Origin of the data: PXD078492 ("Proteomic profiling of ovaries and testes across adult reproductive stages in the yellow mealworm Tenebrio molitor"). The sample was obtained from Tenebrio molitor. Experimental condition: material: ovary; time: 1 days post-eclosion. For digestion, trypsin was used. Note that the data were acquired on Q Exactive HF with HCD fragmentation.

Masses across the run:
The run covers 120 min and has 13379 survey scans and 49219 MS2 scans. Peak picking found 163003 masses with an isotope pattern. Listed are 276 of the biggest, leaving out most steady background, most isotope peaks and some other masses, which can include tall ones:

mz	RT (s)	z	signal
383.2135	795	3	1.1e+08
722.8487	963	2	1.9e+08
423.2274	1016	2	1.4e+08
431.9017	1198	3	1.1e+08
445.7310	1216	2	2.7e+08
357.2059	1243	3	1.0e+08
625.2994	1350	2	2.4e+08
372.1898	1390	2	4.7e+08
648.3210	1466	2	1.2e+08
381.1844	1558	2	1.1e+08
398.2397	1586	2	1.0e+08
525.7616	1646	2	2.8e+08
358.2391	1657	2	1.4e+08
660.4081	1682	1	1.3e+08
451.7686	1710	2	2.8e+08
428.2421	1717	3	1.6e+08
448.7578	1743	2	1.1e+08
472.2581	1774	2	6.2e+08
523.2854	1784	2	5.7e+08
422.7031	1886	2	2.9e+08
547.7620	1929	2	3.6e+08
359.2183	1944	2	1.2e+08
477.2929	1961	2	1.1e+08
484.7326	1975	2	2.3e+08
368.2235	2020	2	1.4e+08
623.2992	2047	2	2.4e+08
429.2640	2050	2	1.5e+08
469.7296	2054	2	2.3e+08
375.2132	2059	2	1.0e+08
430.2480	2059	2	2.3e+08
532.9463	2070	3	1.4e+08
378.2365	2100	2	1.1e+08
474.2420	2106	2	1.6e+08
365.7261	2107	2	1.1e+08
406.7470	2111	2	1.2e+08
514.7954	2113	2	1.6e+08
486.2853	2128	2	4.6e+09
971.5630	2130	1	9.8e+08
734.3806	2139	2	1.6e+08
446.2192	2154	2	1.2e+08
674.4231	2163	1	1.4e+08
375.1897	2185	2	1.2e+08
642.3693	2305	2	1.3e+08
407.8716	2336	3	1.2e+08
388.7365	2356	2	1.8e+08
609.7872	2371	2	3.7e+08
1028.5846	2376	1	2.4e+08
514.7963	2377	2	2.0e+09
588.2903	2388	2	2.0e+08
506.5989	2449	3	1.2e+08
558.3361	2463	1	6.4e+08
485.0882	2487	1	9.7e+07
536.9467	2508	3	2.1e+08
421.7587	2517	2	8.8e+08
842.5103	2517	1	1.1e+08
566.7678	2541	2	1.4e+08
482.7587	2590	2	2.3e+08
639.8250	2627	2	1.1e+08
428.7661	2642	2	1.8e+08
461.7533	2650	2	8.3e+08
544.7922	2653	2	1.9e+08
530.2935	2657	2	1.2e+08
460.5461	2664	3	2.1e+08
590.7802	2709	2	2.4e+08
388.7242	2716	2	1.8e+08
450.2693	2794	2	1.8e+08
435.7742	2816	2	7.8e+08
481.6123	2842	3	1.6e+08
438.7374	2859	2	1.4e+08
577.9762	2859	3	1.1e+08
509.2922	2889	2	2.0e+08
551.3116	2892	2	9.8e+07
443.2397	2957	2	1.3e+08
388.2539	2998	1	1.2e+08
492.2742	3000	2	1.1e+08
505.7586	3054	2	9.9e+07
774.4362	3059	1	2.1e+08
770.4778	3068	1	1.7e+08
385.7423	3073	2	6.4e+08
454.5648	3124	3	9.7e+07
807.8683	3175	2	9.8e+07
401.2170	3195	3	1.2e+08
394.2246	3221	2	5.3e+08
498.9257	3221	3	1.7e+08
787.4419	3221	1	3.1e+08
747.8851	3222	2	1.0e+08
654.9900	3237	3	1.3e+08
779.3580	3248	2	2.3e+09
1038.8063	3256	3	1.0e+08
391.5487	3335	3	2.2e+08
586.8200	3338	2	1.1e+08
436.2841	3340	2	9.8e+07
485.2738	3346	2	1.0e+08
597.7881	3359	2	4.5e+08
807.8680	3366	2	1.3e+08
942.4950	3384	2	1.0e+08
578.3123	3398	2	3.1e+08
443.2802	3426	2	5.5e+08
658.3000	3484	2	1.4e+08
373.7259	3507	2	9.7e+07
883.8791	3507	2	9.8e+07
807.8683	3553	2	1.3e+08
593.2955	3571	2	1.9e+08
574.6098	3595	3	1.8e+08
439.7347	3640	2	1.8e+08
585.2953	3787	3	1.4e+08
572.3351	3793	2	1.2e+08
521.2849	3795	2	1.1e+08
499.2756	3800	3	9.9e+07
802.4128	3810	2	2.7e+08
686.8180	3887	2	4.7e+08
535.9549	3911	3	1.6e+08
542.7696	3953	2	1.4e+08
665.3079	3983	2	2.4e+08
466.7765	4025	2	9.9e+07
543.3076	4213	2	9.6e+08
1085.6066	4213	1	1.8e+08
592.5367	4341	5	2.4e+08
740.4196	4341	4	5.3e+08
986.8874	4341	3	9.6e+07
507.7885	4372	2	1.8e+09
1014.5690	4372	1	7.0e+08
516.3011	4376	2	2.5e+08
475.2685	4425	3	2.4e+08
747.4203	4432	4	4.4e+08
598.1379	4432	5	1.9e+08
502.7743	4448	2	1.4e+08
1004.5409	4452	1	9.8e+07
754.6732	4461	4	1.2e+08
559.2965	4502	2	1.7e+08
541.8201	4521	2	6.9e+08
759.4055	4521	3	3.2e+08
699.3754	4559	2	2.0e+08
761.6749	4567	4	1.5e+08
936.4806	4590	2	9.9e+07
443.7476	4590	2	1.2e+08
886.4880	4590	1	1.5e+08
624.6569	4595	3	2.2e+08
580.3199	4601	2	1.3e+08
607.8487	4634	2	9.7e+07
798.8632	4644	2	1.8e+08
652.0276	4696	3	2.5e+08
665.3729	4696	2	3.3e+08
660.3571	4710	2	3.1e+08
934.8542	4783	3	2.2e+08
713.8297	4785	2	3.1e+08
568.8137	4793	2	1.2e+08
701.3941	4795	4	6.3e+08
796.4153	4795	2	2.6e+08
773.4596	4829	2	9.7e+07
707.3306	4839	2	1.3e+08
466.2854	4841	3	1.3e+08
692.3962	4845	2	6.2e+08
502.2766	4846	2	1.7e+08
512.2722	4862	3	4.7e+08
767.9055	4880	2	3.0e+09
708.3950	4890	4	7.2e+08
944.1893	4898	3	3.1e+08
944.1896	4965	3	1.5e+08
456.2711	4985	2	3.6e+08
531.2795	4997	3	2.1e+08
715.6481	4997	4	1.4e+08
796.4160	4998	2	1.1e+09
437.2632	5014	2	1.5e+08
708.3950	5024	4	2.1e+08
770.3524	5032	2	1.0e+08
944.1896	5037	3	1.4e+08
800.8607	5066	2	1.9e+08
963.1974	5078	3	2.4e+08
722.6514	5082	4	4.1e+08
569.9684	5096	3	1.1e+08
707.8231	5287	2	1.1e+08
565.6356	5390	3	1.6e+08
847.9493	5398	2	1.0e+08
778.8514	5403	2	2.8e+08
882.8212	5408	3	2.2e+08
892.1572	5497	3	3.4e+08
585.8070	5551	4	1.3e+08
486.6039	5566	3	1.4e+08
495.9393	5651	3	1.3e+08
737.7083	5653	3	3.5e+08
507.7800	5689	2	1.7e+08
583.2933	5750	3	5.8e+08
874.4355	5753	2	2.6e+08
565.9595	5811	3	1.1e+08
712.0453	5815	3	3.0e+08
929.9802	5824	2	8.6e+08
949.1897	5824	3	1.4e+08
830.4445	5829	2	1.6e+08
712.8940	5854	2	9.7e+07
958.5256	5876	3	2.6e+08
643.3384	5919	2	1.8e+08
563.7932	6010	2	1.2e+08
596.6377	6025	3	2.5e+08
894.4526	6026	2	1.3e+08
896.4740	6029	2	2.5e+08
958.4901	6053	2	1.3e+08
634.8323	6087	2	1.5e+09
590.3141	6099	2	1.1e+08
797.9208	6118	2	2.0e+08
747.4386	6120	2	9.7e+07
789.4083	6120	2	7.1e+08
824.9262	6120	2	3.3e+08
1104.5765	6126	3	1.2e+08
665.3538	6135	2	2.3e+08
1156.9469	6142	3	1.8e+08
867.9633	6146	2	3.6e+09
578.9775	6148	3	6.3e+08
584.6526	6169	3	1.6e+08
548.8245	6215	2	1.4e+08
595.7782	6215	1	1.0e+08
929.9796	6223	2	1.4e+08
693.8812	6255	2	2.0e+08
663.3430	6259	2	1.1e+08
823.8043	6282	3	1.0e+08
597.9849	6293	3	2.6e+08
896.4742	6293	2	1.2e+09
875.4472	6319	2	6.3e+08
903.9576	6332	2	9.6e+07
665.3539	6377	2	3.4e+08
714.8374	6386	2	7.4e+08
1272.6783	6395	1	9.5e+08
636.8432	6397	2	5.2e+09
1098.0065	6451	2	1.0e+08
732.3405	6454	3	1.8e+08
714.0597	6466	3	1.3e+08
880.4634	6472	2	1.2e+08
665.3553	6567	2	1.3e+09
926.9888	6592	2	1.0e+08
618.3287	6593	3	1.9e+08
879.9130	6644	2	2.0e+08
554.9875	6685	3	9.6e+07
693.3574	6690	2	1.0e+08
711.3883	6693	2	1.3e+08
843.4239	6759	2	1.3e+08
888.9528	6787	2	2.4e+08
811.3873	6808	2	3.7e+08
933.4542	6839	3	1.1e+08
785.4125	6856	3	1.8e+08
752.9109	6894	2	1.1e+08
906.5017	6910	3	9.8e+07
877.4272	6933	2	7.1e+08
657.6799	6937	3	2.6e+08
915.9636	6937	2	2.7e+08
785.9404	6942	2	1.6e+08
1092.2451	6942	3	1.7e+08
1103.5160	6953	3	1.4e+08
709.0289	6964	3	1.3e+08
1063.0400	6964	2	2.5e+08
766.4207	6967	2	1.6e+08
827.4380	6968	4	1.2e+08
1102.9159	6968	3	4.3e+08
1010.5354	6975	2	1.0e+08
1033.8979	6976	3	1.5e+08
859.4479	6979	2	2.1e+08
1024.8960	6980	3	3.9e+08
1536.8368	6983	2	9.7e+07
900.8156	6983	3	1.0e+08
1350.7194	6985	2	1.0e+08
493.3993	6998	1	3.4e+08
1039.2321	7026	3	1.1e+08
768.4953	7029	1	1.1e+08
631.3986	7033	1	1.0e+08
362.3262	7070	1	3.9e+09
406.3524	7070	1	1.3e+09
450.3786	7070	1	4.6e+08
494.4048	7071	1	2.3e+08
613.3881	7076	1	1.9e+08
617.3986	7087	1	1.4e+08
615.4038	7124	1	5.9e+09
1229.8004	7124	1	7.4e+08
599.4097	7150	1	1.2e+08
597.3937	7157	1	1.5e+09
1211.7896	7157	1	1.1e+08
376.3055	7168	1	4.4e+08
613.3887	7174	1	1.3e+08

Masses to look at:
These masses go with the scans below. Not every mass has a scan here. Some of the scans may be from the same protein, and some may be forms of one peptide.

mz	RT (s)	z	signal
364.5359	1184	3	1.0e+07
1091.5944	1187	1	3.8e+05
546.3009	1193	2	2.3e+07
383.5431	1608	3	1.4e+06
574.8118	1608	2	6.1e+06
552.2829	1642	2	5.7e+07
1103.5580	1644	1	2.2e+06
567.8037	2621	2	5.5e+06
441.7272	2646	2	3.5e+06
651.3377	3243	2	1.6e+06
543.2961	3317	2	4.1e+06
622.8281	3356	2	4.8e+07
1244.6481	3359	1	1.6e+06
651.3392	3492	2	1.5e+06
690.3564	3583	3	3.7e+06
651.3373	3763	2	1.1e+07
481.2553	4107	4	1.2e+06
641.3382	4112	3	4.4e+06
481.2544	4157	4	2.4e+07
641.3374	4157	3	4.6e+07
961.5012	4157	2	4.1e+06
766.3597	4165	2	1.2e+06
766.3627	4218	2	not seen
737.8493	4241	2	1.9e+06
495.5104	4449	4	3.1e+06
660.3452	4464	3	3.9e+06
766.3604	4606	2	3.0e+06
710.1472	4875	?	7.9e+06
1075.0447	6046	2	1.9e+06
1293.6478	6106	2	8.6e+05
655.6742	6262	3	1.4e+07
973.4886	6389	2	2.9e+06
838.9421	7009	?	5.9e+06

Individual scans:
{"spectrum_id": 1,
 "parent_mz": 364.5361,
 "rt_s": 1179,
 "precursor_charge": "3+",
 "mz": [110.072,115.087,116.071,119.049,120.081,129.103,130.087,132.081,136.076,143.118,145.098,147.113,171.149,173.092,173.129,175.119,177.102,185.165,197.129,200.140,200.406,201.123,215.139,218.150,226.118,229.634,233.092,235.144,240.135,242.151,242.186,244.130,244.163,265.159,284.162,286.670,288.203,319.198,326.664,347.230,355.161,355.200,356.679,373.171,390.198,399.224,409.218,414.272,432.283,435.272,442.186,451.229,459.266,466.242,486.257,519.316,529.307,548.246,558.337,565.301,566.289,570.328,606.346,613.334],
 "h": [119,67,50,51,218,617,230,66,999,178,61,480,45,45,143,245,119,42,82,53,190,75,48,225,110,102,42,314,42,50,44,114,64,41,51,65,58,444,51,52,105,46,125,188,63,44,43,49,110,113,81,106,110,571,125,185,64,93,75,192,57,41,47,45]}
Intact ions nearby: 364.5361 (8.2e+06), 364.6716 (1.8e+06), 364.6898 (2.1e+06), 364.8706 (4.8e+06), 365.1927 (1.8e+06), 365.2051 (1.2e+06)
Possible identities:
- DKEISSLTAK, confident, 99%
Peak assignments: 129.103 [y1-18], 130.087 [y1-17], 147.113 [y1], 200.140 [y2-18], 201.123 [y2-17], 218.150 [y2], 226.118 [b2-18], 244.130 [b2], 319.198 [y3], 355.161 [b3-18], 373.171 [b3], 414.272 [y4-18], 432.283 [y4], 486.257 [b4], 519.316 [y5], 606.346 [y6]

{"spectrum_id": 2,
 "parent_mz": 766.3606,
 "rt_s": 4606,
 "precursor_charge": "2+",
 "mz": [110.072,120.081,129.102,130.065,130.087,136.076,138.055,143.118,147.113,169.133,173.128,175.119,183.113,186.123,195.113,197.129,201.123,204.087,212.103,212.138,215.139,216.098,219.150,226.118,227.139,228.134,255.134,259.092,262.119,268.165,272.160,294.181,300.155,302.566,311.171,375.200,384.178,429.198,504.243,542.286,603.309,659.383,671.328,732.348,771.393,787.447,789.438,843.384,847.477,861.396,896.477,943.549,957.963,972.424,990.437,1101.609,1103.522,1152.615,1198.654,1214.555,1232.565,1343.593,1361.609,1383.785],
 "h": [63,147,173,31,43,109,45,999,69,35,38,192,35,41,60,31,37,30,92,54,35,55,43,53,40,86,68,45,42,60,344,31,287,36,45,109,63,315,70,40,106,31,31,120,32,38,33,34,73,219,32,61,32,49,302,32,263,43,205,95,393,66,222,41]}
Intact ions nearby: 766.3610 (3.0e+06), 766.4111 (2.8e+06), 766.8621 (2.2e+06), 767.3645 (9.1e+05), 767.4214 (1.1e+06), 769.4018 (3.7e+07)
Possible identities:
- [Carbamidomethyl]-IEELEEEVEAER, likely, 75%
Peak assignments: 143.118 [a1], 175.119 [y1], 259.092 [internal EE], 272.160 [a2], 300.155 [b2], 375.200 [y3], 429.198 [b3], 504.243 [y4], 542.286 [b4], 603.309 [y5], 671.328 [b5], 732.348 [y6], 843.384 [y7-18], 861.396 [y7], 972.424 [y8-18], 990.437 [y8], 1103.522 [y9], 1214.555 [y10-18], 1232.565 [y10], 1343.593 [y11-18], 1361.609 [y11]

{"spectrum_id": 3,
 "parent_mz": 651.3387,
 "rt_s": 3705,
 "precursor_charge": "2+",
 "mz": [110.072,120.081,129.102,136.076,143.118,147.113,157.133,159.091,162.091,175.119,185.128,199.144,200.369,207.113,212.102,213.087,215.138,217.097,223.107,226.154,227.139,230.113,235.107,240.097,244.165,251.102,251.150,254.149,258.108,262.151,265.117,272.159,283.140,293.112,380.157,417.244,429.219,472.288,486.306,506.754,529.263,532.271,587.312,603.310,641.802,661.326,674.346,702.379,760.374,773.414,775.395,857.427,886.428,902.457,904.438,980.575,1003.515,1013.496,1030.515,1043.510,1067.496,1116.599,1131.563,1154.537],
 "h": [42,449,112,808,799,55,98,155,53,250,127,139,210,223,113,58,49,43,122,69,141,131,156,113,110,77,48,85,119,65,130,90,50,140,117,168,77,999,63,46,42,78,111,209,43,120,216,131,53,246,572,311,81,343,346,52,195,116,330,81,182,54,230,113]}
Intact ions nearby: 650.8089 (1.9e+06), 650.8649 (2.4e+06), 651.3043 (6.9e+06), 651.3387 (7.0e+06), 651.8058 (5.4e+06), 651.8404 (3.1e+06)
Possible identities:
- [Carbamidomethyl]-LTQEAVADLER, probable, 85%
Peak assignments: 143.118 [a1], 175.119 [y1], 244.165 [a2], 254.149 [b2-18], 272.159 [b2], 417.244 [y3], 506.754 [y9-18^2], 529.263 [b4], 532.271 [y4], 603.310 [y5], 702.379 [y6], 773.414 [y7], 902.457 [y8], 1013.496 [y9-17], 1030.515 [y9], 1131.563 [y10]

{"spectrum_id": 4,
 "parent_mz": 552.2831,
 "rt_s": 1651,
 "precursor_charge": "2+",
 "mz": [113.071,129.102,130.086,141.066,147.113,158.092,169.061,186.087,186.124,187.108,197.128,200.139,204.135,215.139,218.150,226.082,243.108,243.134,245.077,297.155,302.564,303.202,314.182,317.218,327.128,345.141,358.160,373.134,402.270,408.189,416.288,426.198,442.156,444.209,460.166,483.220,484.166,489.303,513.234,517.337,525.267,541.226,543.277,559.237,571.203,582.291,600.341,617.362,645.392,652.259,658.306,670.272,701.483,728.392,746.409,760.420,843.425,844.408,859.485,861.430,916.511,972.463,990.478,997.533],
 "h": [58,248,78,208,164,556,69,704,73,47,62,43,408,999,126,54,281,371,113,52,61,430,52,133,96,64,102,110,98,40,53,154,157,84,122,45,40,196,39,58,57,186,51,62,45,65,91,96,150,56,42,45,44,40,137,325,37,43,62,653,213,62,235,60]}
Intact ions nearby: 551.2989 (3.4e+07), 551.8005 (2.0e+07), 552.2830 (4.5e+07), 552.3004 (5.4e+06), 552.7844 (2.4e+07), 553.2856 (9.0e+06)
Possible identities:
- LEDEQSVVGK, confident, 99%
Peak assignments: 129.102 [y1-18], 130.086 [y1-17], 147.113 [y1], 186.124 [y2-18], 187.108 [y2-17], 204.135 [y2], 215.139 [a2], 243.134 [b2], 245.077 [internal ED], 303.202 [y3], 327.128 [internal EQS-18], 345.141 [internal EQS], 358.160 [b3], 373.134 [internal DEQ], 402.270 [y4], 444.209 [internal EQSV], 460.166 [internal DEQS], 489.303 [y5], 543.277 [precursor-18^2], 600.341 [y6-17], 617.362 [y6], 728.392 [y7-18], 746.409 [y7], 843.425 [y8-18], 844.408 [y8-17], 861.430 [y8], 972.463 [y9-18], 990.478 [y9]
Further peaks fit a co-eluting peptide: NAGVDGATVVAK (2+), giving 186.087 [b2], 218.150 [y2], 243.108 [b3], 317.218 [y3], 416.288 [y4], 517.337 [y5], 645.392 [y7], 760.420 [y8], 859.485 [y9], 916.511 [y10]

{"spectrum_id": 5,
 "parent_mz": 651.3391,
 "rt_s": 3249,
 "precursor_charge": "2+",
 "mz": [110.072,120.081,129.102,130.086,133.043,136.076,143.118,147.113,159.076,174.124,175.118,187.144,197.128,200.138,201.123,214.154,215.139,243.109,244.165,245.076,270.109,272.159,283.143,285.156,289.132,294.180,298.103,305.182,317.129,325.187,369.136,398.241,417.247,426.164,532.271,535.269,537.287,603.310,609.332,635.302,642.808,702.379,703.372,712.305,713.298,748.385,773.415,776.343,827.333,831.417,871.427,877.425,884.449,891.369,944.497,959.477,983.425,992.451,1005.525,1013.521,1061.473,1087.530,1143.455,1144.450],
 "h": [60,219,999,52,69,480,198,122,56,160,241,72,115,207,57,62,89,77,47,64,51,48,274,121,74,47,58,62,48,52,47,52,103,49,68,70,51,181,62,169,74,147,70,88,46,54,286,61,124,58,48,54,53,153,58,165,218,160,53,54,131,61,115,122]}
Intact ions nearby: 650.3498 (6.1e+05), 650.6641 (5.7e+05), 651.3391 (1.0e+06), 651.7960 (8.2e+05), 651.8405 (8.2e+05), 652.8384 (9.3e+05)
Same precursor as scan 3, but 8 min earlier. A modification may sit on another residue here, which would move the fragments between the two sites. The peaks in common include scan 3's y1, y3, y4, y5, y6 and y7.
Possible identities:
- LTQE[Carbamidomethyl]AVADLER, probable, 90%
Peak assignments: 175.118 [y1], 187.144 [a2], 197.128 [b2-18], 215.139 [b2], 325.187 [b3-18], 417.247 [y3], 532.271 [y4], 535.269 [y9-18^2], 603.310 [y5], 702.379 [y6], 773.415 [y7], 959.477 [y8], 1087.530 [y9]

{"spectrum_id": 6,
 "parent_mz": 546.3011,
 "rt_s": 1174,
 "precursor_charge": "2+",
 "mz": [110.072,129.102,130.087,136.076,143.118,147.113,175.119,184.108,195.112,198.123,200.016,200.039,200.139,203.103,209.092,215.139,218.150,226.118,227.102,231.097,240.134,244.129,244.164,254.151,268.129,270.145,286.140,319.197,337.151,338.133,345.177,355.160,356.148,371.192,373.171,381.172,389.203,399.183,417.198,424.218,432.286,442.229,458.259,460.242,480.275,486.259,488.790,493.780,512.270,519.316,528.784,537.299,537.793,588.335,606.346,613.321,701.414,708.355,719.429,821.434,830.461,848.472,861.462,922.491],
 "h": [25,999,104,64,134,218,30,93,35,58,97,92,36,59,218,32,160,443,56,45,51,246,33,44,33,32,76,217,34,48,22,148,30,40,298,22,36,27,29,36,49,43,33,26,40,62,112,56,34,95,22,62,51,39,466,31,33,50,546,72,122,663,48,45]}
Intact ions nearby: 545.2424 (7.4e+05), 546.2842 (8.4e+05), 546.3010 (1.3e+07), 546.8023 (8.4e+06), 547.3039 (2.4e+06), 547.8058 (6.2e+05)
The same neutral mass as scan 1, at another charge and at about the same time. The peaks in common include scan 1's b3, b4, y1, y2, y3, y4, y5 and y6.
Possible identities:
- DKEISSLTAK, confident, 99%
Peak assignments: 129.102 [y1-18], 130.087 [y1-17], 147.113 [y1], 200.139 [y2-18], 215.139 [internal LT], 218.150 [y2], 226.118 [b2-18], 227.102 [b2-17], 244.129 [b2], 319.197 [y3], 345.177 [a3], 355.160 [b3-18], 356.148 [b3-17], 373.171 [b3], 389.203 [internal SSLT], 417.198 [internal EISS], 432.286 [y4], 458.259 [a4], 480.275 [y9-17^2], 486.259 [b4], 488.790 [y9^2], 519.316 [y5], 537.299 [precursor-18^2], 537.793 [precursor-17^2], 588.335 [y6-18], 606.346 [y6], 701.414 [y7-18], 719.429 [y7], 830.461 [y8-18], 848.472 [y8]

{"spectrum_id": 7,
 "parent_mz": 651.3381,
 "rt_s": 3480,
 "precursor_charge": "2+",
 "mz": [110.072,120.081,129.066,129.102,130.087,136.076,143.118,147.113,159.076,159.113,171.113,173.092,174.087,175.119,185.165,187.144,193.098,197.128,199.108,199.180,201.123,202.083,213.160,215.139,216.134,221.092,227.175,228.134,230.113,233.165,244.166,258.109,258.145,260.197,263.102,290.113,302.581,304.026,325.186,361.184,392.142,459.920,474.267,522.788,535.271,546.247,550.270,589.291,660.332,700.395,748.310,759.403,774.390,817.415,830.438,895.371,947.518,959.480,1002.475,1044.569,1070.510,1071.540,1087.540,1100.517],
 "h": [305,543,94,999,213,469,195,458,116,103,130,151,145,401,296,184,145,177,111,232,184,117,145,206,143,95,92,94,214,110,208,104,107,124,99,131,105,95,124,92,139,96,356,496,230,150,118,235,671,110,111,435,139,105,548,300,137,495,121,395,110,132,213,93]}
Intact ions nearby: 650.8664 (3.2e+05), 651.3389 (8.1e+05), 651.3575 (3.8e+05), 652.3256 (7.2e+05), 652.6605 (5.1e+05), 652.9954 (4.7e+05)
The same precursor as scan 5, but 4 min later. A modification may sit on another residue here, which would move the fragments between the two sites. The peaks in common include scan 5's b2, y1, y8 and y9.
Possible identities:
- LTQEAVADLE[Carbamidomethyl]R, probable, 90%
Peak assignments: 175.119 [y1], 187.144 [a2], 197.128 [b2-18], 215.139 [b2], 325.186 [b3-18], 361.184 [y2], 474.267 [y3], 535.271 [y9-18^2], 589.291 [y4], 660.332 [y5], 759.403 [y6], 830.438 [y7], 959.480 [y8], 1070.510 [y9-17], 1087.540 [y9]

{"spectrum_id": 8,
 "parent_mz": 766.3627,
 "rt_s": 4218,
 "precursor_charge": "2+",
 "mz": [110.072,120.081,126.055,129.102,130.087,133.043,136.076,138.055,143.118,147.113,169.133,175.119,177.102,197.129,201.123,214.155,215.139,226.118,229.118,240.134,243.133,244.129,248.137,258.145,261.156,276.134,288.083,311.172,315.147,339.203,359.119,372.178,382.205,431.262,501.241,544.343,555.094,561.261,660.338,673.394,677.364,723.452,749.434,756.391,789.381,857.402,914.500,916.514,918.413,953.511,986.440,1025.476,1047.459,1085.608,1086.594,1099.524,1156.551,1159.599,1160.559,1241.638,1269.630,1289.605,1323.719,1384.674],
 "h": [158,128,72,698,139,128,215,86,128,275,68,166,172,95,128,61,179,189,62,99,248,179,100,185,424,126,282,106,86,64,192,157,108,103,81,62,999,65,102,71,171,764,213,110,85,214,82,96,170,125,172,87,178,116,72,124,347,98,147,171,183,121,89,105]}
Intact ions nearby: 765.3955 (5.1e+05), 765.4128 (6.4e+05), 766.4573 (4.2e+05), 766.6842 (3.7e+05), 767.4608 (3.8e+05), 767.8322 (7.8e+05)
Possible identities:
- IEELEEEVEAE[Carbamidomethyl]R, unlikely, 20%
- IEELEEEVE[Carbamidomethyl]AER, unlikely, 20%
The fragments leave the site open.
Peak assignments, assuming the first: 175.119 [y1], 215.139 [a2], 243.133 [b2], 372.178 [b3], 561.261 [y4], 660.338 [y5], 789.381 [y6], 918.413 [y7], 1047.459 [y8], 1160.559 [y9], 1289.605 [y10]

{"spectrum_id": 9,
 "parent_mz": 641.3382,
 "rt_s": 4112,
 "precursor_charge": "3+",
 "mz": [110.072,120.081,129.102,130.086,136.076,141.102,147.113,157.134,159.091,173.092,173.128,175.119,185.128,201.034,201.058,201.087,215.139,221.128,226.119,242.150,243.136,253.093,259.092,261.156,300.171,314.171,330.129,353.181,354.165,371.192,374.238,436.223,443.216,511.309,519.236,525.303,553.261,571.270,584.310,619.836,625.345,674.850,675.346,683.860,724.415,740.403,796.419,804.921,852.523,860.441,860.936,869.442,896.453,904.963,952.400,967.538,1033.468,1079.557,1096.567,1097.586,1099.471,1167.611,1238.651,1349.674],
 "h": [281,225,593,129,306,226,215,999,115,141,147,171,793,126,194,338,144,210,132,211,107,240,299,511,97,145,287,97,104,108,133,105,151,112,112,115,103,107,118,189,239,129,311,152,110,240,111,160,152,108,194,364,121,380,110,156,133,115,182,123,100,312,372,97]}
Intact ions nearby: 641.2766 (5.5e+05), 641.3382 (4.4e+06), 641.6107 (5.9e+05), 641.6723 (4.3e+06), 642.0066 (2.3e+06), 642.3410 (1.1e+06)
Possible identities:
- IAEELQAAEDKVNHLNK, confident, 99%
Peak assignments: 110.072 [Imm-H], 129.102 [y1-18], 130.086 [y1-17], 147.113 [y1], 157.134 [a2], 173.092 [internal AE-28], 185.128 [b2], 201.087 [internal AE], 215.139 [internal EL-28], 242.150 [internal LQ], 243.136 [internal EL], 259.092 [internal EE], 261.156 [y2], 314.171 [b3], 330.129 [internal AEE], 353.181 [internal ELQ-18], 371.192 [internal ELQ], 374.238 [y3], 443.216 [b4], 584.310 [y10^2], 619.836 [y11^2], 625.345 [y5], 674.850 [y12-18^2], 675.346 [y12-17^2], 683.860 [y12^2], 724.415 [y6], 740.403 [y13^2], 796.419 [y14-17^2], 804.921 [y14^2], 860.441 [y15-18^2], 860.936 [y15-17^2], 869.442 [y15^2], 896.453 [y16-17^2], 904.963 [y16^2], 967.538 [y8], 1079.557 [y9-17], 1096.567 [y9], 1167.611 [y10], 1238.651 [y11], 1349.674 [y12-17]

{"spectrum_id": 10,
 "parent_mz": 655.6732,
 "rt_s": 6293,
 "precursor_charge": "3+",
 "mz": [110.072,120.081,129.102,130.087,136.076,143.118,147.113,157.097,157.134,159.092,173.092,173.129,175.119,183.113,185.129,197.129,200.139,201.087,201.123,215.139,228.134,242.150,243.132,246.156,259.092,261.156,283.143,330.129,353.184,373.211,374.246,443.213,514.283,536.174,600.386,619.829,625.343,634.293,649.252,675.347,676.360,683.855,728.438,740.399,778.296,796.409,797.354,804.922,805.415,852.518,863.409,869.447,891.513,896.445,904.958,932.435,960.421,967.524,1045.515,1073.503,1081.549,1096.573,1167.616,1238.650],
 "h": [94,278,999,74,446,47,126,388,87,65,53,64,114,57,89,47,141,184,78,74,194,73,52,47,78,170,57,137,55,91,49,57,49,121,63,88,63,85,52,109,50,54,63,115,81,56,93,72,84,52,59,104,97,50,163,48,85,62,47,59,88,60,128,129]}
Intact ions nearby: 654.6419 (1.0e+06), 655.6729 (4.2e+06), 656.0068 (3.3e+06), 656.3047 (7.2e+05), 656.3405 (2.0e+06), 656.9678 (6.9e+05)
Against scan 9, the neutral mass is about 43.00 Da heavier. The peaks in common include that scan's y9, y10, y11, y11^2, y12^2, y13^2, y14^2 and y16^2. Shifted by that mass: scan 9's b2 to 228.134.
Possible identities:
- [Carbamyl]-IAEELQAAEDKVNHLNK, probable, 85%
Peak assignments: 110.072 [Imm-H], 129.102 [a1], 130.087 [y1-17], 147.113 [y1], 157.097 [b1], 173.092 [internal AE-28], 200.139 [a2], 201.087 [internal AE], 215.139 [internal EL-28], 228.134 [b2], 242.150 [internal LQ], 243.132 [internal EL], 259.092 [internal EE], 261.156 [y2], 330.129 [internal AEE], 443.213 [internal AEEL], 619.829 [y11^2], 625.343 [y5], 675.347 [y12-17^2], 683.855 [y12^2], 740.399 [y13^2], 796.409 [y14-17^2], 804.922 [y14^2], 869.447 [b8], 896.445 [y16-17^2], 904.958 [y16^2], 967.524 [y8], 1096.573 [y9], 1167.616 [y10], 1238.650 [y11]

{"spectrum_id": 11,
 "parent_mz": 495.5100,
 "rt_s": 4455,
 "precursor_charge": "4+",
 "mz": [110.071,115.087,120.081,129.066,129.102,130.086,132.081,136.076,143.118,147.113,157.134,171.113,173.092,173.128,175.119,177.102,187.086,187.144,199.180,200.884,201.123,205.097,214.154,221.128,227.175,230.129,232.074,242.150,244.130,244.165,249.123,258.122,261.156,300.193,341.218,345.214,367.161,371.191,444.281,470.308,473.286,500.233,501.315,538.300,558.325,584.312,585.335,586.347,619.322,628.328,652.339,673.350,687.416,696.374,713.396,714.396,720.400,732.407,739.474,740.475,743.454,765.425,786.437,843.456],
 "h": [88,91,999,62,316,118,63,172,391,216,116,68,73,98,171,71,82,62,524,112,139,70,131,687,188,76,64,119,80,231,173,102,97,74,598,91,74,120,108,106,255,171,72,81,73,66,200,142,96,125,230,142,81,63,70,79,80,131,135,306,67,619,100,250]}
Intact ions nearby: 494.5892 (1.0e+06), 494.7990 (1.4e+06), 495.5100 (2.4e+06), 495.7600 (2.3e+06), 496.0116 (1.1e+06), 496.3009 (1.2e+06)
Possible identities:
- [Carbamidomethyl]-IAEELQAAEDKVNHLNK, possible, 40%
Peak assignments: 110.071 [Imm-H], 129.102 [y1-18], 130.086 [y1-17], 143.118 [a1], 147.113 [y1], 171.113 [b1], 214.154 [a2], 242.150 [b2], 244.130 [y2-17], 261.156 [y2], 371.191 [b3], 500.233 [b4], 584.312 [y10^2]

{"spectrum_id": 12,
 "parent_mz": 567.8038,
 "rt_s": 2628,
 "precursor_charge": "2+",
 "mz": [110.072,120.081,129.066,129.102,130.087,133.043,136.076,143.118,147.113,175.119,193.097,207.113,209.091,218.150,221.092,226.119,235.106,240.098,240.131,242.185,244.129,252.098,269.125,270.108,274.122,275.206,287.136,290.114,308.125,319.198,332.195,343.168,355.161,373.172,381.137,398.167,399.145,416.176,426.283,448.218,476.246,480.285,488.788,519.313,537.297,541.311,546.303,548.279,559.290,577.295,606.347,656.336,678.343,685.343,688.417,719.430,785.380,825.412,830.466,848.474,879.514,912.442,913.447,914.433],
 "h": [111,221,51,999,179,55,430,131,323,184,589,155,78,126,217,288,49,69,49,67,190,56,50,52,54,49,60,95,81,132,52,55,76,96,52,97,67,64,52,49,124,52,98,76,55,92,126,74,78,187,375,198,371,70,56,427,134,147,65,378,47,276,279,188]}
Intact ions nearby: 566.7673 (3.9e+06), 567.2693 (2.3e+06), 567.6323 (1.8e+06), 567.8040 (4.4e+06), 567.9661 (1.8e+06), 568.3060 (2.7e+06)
Compared with scan 6, this peptide measures about 43.01 Da heavier. Shared peaks include scan 6's y1, y2, y3, y5, y6, y7, y8 and y9^2. Moved by the same mass: scan 6's b2 to 287.136, b3 to 416.176.
Possible identities:
- [Carbamyl]-DKEISSLTAK, probable, 90%
Peak assignments: 129.102 [y1-18], 130.087 [y1-17], 147.113 [y1], 218.150 [y2], 269.125 [b2-18], 270.108 [b2-17], 287.136 [b2], 319.198 [y3], 398.167 [b3-18], 416.176 [b3], 488.788 [y9^2], 519.313 [y5], 559.290 [precursor-17^2], 606.347 [y6], 719.430 [y7], 830.466 [y8-18], 848.474 [y8]

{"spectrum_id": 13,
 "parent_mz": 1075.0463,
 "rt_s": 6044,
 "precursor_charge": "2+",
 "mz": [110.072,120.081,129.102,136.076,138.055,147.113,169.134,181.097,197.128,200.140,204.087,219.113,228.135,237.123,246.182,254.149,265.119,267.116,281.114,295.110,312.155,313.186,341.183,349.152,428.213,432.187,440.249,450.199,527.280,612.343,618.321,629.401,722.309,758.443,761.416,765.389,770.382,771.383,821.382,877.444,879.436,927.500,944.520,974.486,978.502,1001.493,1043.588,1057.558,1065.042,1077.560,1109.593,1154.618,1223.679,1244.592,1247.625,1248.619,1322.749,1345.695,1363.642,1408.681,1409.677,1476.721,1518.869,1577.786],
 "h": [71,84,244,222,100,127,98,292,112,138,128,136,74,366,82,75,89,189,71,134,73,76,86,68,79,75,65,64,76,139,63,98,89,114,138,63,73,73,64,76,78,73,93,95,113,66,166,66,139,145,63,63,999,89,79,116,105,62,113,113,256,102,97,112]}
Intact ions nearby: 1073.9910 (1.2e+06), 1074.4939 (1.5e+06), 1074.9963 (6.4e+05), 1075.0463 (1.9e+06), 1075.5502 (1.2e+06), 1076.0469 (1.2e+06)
Possible identities:
- AKLEQ[Deamidated]TLDELEDSLEREK picked at isotope +2, possible, 50%
- AKLEQTLDELEDSLEREK picked at isotope +3, unlikely, 10%
A deamidated peptide is hard to tell from a heavier isotope of the unmodified one.
Peak assignments, assuming the first: 129.102 [y1-18], 147.113 [y1], 200.140 [b2], 761.416 [y6], 1065.042 [precursor-18^2]

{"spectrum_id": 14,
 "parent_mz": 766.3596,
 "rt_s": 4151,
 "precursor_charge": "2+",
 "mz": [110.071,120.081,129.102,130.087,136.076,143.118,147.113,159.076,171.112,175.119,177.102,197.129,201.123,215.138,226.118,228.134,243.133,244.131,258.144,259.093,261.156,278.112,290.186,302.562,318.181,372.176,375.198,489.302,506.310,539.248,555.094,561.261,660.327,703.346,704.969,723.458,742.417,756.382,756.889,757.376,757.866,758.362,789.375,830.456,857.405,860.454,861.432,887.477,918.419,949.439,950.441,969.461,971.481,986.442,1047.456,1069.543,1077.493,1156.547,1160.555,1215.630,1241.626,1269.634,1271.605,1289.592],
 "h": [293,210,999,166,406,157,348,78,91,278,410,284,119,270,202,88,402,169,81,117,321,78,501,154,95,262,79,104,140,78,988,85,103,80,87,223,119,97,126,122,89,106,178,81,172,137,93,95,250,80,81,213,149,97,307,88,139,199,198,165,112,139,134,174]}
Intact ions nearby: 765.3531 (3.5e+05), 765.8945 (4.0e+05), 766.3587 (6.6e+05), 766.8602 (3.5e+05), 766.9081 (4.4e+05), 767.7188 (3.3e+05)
Possible identities:
- IEELEEEVE[Carbamidomethyl]AER, likely, 70%
Peak assignments: 175.119 [y1], 215.138 [a2], 243.133 [b2], 372.176 [b3], 375.198 [y3], 561.261 [y4], 660.327 [y5], 789.375 [y6], 918.419 [y7], 1047.456 [y8], 1160.555 [y9], 1289.592 [y10]

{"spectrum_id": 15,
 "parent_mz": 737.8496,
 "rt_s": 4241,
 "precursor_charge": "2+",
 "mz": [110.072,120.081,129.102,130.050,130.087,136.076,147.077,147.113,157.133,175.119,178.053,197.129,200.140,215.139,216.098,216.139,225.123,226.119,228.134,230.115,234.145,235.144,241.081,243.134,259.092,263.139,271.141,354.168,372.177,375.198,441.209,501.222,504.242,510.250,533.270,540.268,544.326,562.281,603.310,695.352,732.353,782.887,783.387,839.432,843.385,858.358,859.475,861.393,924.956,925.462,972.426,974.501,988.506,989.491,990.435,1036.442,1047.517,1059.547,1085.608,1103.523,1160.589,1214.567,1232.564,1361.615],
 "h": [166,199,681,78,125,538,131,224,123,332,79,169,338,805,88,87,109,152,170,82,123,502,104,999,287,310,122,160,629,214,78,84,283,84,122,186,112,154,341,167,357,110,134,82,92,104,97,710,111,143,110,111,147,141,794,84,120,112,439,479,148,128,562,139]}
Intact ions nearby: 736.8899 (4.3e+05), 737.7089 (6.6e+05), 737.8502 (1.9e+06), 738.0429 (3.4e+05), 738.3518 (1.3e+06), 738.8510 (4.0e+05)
Possible identities:
- IEELEEEVEAER, confident, 99%
Peak assignments: 175.119 [y1], 215.139 [a2], 225.123 [b2-18], 241.081 [internal EE-18], 243.134 [b2], 259.092 [internal EE], 354.168 [b3-18], 372.177 [b3], 375.198 [y3], 501.222 [internal EELE], 504.242 [y4], 603.310 [y5], 732.353 [y6], 843.385 [y7-18], 861.393 [y7], 972.426 [y8-18], 990.435 [y8], 1103.523 [y9], 1232.564 [y10], 1361.615 [y11]

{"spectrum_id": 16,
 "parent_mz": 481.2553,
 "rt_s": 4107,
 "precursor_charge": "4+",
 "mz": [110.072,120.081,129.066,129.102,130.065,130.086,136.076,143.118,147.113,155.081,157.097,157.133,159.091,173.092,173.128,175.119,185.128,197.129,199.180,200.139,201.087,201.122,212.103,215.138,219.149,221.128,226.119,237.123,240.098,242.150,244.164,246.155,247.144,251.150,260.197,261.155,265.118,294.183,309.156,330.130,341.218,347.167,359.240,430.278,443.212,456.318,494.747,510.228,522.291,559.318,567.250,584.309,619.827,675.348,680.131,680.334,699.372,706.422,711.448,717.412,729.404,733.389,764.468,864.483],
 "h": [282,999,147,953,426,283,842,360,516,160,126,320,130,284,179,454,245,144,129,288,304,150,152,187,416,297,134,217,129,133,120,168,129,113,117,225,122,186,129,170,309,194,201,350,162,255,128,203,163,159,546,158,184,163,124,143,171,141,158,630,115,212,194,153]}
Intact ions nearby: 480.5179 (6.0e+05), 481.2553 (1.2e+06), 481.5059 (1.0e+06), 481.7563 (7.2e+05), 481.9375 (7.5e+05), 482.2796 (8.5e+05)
The same neutral mass as scan 9, at another charge and at about the same time. Shared peaks include scan 9's b2, b4, y1, y2, y10^2 and y11^2.
Possible identities:
- IAEELQAAEDKVNHLNK, probable, 90%
Peak assignments: 110.072 [Imm-H], 129.102 [y1-18], 130.086 [y1-17], 147.113 [y1], 157.133 [a2], 185.128 [b2], 261.155 [y2], 443.212 [b4], 584.309 [y10^2], 619.827 [y11^2], 675.348 [y12-17^2]

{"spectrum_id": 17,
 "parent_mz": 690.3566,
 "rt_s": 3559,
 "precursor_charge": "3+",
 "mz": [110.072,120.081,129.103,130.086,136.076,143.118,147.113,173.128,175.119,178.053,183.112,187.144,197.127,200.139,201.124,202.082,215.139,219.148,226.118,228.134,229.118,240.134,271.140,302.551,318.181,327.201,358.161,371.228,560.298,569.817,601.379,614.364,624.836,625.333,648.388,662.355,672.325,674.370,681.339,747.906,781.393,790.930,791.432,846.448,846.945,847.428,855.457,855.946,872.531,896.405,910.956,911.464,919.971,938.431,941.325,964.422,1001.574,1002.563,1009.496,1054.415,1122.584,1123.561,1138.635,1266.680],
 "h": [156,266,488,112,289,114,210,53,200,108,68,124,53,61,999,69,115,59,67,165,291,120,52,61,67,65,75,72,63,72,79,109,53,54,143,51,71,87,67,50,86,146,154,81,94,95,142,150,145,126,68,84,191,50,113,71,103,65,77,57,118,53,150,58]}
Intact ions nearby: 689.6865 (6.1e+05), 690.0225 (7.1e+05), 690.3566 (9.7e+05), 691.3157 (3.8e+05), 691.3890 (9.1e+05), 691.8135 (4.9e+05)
Possible identities:
- DLEESNIQHEGTLANLRK picked at isotope +2, confident, 99%
Peak assignments: 110.072 [Imm-H], 129.103 [y1-18], 130.086 [y1-17], 147.113 [y1], 187.144 [internal TL-28], 197.127 [internal TL-18], 200.139 [y3-17^2], 201.124 [a2], 202.082 [internal SN], 215.139 [internal TL], 228.134 [internal NI], 229.118 [b2], 358.161 [b3], 569.817 [y10^2], 601.379 [y5], 625.333 [y11-17^2], 790.930 [y14^2], 791.432 [y14^2 M+1], 846.448 [y15-18^2], 846.945 [y15-17^2], 855.457 [y15^2], 872.531 [y8], 911.464 [y16-17^2], 919.971 [y16^2], 1001.574 [y9], 1138.635 [y10]

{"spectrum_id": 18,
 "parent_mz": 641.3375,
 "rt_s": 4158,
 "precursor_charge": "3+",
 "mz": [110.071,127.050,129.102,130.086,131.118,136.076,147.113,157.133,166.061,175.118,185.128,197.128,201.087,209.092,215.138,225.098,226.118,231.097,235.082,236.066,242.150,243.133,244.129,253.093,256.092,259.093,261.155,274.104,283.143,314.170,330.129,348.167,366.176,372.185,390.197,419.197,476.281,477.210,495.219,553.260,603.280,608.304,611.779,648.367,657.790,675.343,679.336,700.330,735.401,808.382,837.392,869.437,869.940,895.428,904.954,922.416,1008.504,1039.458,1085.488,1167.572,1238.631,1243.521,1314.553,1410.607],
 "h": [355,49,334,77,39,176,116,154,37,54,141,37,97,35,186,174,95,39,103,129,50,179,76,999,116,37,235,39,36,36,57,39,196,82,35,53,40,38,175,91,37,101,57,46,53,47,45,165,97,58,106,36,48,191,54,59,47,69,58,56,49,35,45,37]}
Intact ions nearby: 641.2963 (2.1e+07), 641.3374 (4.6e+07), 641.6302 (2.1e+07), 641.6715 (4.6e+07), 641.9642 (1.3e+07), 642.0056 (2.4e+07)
Same neutral mass as scan 16, at another charge. The peaks in common include that scan's b2, y1 and y2.
Possible identities:
- IAEELQAAEDKVNHLNK, probable, 90%
Peak assignments: 110.071 [Imm-H], 129.102 [y1-18], 130.086 [y1-17], 147.113 [y1], 157.133 [a2], 185.128 [b2], 244.129 [y2-17], 261.155 [y2], 314.170 [b3], 330.129 [internal AEE], 675.343 [y12-17^2], 869.437 [y15^2], 869.940 [y15^2 M+1], 904.954 [y16^2], 1238.631 [y11]
Further peaks fit a co-eluting peptide: DHIEIAENYHFYENK (3+), giving 253.093 [b2], 366.176 [b3], 390.197 [y3], 495.219 [b4], 553.260 [y4], 608.304 [b5], 679.336 [b6], 700.330 [y5], 808.382 [b7], 837.392 [y6], 1085.488 [b9]

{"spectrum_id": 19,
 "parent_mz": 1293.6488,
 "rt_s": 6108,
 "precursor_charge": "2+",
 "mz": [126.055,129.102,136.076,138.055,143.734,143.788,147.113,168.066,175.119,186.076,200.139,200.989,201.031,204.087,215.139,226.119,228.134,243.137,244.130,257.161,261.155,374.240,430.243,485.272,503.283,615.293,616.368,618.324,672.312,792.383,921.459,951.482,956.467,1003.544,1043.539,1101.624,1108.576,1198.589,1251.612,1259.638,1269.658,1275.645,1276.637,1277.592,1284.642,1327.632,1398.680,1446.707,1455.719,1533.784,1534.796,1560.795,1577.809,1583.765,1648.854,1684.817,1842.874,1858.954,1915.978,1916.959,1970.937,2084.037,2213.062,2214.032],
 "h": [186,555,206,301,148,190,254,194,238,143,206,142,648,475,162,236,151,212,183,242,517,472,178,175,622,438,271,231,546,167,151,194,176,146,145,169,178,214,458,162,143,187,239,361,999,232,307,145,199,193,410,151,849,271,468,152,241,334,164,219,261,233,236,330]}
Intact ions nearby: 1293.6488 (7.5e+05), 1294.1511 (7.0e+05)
Possible identities:
- ELEELGERLEEAGGATSAQIELNK, confident, 98%
Peak assignments: 129.102 [y1-18], 147.113 [y1], 215.139 [a2], 243.137 [b2], 244.130 [y2-17], 261.155 [y2], 374.240 [y3], 485.272 [y4-18], 503.283 [y4], 616.368 [y5], 792.383 [b15^2], 956.467 [b8], 1003.544 [y9], 1043.539 [y20^2], 1198.589 [b10], 1259.638 [y13], 1284.642 [precursor-18^2], 1327.632 [b11], 1398.680 [b12], 1455.719 [b13], 1583.765 [b15], 1684.817 [b16], 1842.874 [b18], 1915.978 [y18], 1970.937 [b19], 2084.037 [b20], 2213.062 [b21]

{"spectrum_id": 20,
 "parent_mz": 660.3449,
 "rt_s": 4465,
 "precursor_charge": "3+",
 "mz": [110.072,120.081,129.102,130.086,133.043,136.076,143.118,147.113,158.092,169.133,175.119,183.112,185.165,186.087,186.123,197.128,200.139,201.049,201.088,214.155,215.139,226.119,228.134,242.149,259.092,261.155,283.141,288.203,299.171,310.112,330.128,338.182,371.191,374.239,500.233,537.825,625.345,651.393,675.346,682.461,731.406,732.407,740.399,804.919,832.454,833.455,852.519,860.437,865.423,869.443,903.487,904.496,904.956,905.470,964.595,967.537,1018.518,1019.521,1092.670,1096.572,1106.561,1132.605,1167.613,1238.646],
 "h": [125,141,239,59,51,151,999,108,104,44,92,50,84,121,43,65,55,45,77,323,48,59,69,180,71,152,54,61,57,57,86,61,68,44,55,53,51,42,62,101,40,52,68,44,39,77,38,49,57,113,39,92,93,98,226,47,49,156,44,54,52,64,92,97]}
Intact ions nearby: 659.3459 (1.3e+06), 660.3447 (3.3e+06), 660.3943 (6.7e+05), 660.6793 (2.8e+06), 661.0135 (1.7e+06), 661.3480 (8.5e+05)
Against scan 9, this peptide measures about 57.02 Da heavier. Shared peaks include scan 9's y8, y9, y10, y11, y13^2, y14^2, y15^2 and y16^2. Moved by the same mass: scan 9's b2 to 242.149, b3 to 371.191, b4 to 500.233.
Possible identities:
- [Carbamidomethyl]-IAEELQAAEDKVNHLNK, probable, 85%
Peak assignments: 110.072 [Imm-H], 129.102 [y1-18], 130.086 [y1-17], 143.118 [a1], 147.113 [y1], 200.139 [internal LN-28], 201.088 [internal AE], 214.155 [a2], 228.134 [internal LN], 242.149 [b2], 259.092 [internal EE], 261.155 [y2], 330.128 [internal AEE], 371.191 [b3], 374.239 [y3], 500.233 [b4], 625.345 [y5], 675.346 [y12-17^2], 740.399 [y13^2], 804.919 [y14^2], 860.437 [y15-18^2], 869.443 [y15^2], 904.956 [y16^2], 967.537 [y8], 1096.572 [y9], 1167.613 [y10], 1238.646 [y11]

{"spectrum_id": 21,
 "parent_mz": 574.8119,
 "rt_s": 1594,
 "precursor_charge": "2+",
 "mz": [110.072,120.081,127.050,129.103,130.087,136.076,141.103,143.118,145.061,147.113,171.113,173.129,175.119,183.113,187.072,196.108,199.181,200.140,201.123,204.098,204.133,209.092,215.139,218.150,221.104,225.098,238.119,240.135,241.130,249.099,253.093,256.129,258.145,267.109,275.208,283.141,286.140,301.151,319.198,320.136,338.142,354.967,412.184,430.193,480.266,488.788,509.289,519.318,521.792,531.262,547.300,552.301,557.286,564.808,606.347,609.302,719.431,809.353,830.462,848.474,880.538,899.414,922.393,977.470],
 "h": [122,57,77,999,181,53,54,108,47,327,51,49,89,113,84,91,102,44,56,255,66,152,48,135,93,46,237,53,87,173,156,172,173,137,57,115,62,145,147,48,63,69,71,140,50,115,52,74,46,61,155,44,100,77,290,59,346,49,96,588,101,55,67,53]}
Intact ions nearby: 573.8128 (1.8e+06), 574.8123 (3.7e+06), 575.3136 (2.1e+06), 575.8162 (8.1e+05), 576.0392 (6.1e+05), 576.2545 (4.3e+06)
Compared with scan 6, this peptide measures about 57.02 Da heavier. The peaks in common include scan 6's y1, y2, y3, y5, y6, y7, y8 and y9^2. Moved by the same mass: that scan's b2 to 301.151, b3 to 430.193.
Possible identities:
- [Carbamidomethyl]-DKEISSLTAK, probable, 85%
Peak assignments: 129.103 [y1-18], 130.087 [y1-17], 145.061 [a1], 147.113 [y1], 200.140 [y2-18], 201.123 [y2-17], 218.150 [y2], 283.141 [b2-18], 301.151 [b2], 319.198 [y3], 412.184 [b3-18], 430.193 [b3], 488.788 [y9^2], 519.318 [y5], 606.347 [y6], 719.431 [y7], 830.462 [y8-18], 848.474 [y8]

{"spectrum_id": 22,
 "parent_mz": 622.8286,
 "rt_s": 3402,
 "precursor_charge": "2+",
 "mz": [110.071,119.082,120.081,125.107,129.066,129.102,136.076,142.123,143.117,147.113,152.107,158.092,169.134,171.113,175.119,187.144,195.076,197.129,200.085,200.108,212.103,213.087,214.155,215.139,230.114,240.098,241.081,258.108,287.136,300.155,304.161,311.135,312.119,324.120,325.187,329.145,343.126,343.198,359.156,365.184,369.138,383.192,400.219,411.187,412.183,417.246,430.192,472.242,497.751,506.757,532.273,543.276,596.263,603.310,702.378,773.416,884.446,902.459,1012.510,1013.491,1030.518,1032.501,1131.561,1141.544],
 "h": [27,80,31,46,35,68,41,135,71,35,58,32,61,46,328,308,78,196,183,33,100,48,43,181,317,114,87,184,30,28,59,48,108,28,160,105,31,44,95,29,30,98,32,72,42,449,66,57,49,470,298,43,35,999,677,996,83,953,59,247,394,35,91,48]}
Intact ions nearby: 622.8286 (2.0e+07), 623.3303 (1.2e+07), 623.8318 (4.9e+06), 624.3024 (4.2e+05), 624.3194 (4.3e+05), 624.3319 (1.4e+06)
Against scan 7, the neutral mass is about 57.02 Da lighter. The peaks in common include scan 7's b2 and y1. Moved by the same mass: scan 7's y2 to 304.161, y3 to 417.246, y4 to 532.273, y5 to 603.310, y6 to 702.378.
Possible identities:
- LTQEAVADLER, confident, 99%
Peak assignments: 143.117 [internal AV-28], 158.092 [y1-17], 171.113 [internal AV], 175.119 [y1], 187.144 [a2], 197.129 [b2-18], 212.103 [internal TQ-18], 215.139 [b2], 230.114 [internal TQ], 240.098 [internal QE-18], 258.108 [internal QE], 287.136 [y2-17], 300.155 [internal EAV], 304.161 [y2], 311.135 [internal QEA-18], 325.187 [b3-18], 329.145 [internal QEA], 343.198 [b3], 359.156 [internal TQE], 400.219 [y3-17], 417.246 [y3], 430.192 [internal TQEA], 472.242 [b4], 506.757 [y9-18^2], 532.273 [y4], 543.276 [b5], 603.310 [y5], 702.378 [y6], 773.416 [y7], 884.446 [y8-18], 902.459 [y8], 1012.510 [y9-18], 1013.491 [y9-17], 1030.518 [y9], 1131.561 [y10]

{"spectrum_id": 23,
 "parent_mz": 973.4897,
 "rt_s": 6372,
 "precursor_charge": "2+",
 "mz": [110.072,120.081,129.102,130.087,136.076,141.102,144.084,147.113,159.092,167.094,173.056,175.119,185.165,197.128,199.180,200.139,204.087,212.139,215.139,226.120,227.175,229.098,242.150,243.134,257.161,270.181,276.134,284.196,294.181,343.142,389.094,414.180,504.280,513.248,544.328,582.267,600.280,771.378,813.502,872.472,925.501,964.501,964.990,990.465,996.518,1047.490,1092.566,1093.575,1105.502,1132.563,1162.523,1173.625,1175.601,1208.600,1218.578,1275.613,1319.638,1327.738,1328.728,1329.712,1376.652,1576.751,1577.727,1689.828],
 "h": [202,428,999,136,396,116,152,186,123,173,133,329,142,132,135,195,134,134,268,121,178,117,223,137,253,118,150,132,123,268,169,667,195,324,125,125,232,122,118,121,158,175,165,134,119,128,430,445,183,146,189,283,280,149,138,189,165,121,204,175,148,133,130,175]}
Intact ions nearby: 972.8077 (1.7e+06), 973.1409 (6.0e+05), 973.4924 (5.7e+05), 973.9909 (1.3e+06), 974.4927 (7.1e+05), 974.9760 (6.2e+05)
Possible identities:
- [Carbamidomethyl]-AKLEQTLDELEDSLER, possible, 50%
- AK[Carbamidomethyl]LEQTLDELEDSLER, unlikely, 15%
The fragments leave the site open.
Peak assignments, assuming the first: 175.119 [y1], 257.161 [b2], 504.280 [y4], 964.501 [precursor-18^2], 964.990 [precursor-17^2], 990.465 [y8], 1105.502 [y9], 1218.578 [y10], 1319.638 [y11], 1576.751 [y13], 1689.828 [y14]

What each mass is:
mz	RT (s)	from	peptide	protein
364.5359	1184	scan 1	DKEISSLTAK	Myosin heavy chain, muscle (A0A8J6HQ90)
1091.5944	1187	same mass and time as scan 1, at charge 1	DKEISSLTAK	Myosin heavy chain, muscle (A0A8J6HQ90)
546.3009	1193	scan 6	DKEISSLTAK	Myosin heavy chain, muscle (A0A8J6HQ90)
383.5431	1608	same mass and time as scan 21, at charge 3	[Carbamidomethyl]-DKEISSLTAK	Myosin heavy chain, muscle (A0A8J6HQ90)
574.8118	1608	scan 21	[Carbamidomethyl]-DKEISSLTAK	Myosin heavy chain, muscle (A0A8J6HQ90)
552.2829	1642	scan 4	LEDEQSVVGK	Myosin heavy chain, muscle (A0A8J6HQ90)
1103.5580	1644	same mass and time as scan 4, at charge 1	LEDEQSVVGK	Myosin heavy chain, muscle (A0A8J6HQ90)
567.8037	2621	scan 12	[Carbamyl]-DKEISSLTAK	Myosin heavy chain, muscle (A0A8J6HQ90)
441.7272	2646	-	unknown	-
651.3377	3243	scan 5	LTQE[Carbamidomethyl]AVADLER	Myosin heavy chain, muscle (A0A8J6HQ90)
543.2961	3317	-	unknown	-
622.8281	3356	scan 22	LTQEAVADLER	Myosin heavy chain, muscle (A0A8J6HQ90)
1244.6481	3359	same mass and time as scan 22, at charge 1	LTQEAVADLER	Myosin heavy chain, muscle (A0A8J6HQ90)
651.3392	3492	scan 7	LTQEAVADLE[Carbamidomethyl]R	Myosin heavy chain, muscle (A0A8J6HQ90)
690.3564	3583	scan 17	DLEESNIQHEGTLANLRK picked at isotope +2	Myosin heavy chain, muscle (A0A8J6HQ90)
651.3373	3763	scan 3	[Carbamidomethyl]-LTQEAVADLER	Myosin heavy chain, muscle (A0A8J6HQ90)
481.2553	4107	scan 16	IAEELQAAEDKVNHLNK	Myosin heavy chain, muscle (A0A8J6HQ90)
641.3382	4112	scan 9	IAEELQAAEDKVNHLNK	Myosin heavy chain, muscle (A0A8J6HQ90)
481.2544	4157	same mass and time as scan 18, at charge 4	IAEELQAAEDKVNHLNK	Myosin heavy chain, muscle (A0A8J6HQ90)
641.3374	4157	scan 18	IAEELQAAEDKVNHLNK	Myosin heavy chain, muscle (A0A8J6HQ90)
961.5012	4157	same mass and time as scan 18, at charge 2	IAEELQAAEDKVNHLNK	Myosin heavy chain, muscle (A0A8J6HQ90)
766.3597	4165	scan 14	IEELEEEVE[Carbamidomethyl]AER (uncertain)	Myosin heavy chain, muscle (A0A8J6HQ90), if the peptide is right
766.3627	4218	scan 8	IEELEEEVEAE[Carbamidomethyl]R (only a guess)	Myosin heavy chain, muscle (A0A8J6HQ90), if the peptide is right
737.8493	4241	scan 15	IEELEEEVEAER	Myosin heavy chain, muscle (A0A8J6HQ90)
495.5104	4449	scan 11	[Carbamidomethyl]-IAEELQAAEDKVNHLNK (only a guess)	Myosin heavy chain, muscle (A0A8J6HQ90), if the peptide is right
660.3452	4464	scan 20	[Carbamidomethyl]-IAEELQAAEDKVNHLNK	Myosin heavy chain, muscle (A0A8J6HQ90)
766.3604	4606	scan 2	[Carbamidomethyl]-IEELEEEVEAER (uncertain)	Myosin heavy chain, muscle (A0A8J6HQ90), if the peptide is right
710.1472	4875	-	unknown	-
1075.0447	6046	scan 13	AKLEQ[Deamidated]TLDELEDSLEREK picked at isotope +2 (only a guess)	Myosin heavy chain, muscle (A0A8J6HQ90), if the peptide is right
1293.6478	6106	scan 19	ELEELGERLEEAGGATSAQIELNK	Myosin heavy chain, muscle (A0A8J6HQ90)
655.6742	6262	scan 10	[Carbamyl]-IAEELQAAEDKVNHLNK	Myosin heavy chain, muscle (A0A8J6HQ90)
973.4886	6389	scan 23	[Carbamidomethyl]-AKLEQTLDELEDSLER (uncertain)	Myosin heavy chain, muscle (A0A8J6HQ90), if the peptide is right
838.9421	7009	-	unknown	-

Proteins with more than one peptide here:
- Scans 1, 3, 4, 5, 6, 7, 9, 10, 12, 15, 16, 17, 18, 19, 20, 21 and 22: 7 peptides of Myosin heavy chain, muscle (GEV33_005107, A0A8J6HQ90). These scans cover residues 1408-1424, 1463-1473, 1486-1505, 1517-1528, 1544-1567 and 1579-1596 of its 2370 residues. Scans 2, 8, 11, 13, 14 and 23 may belong here too.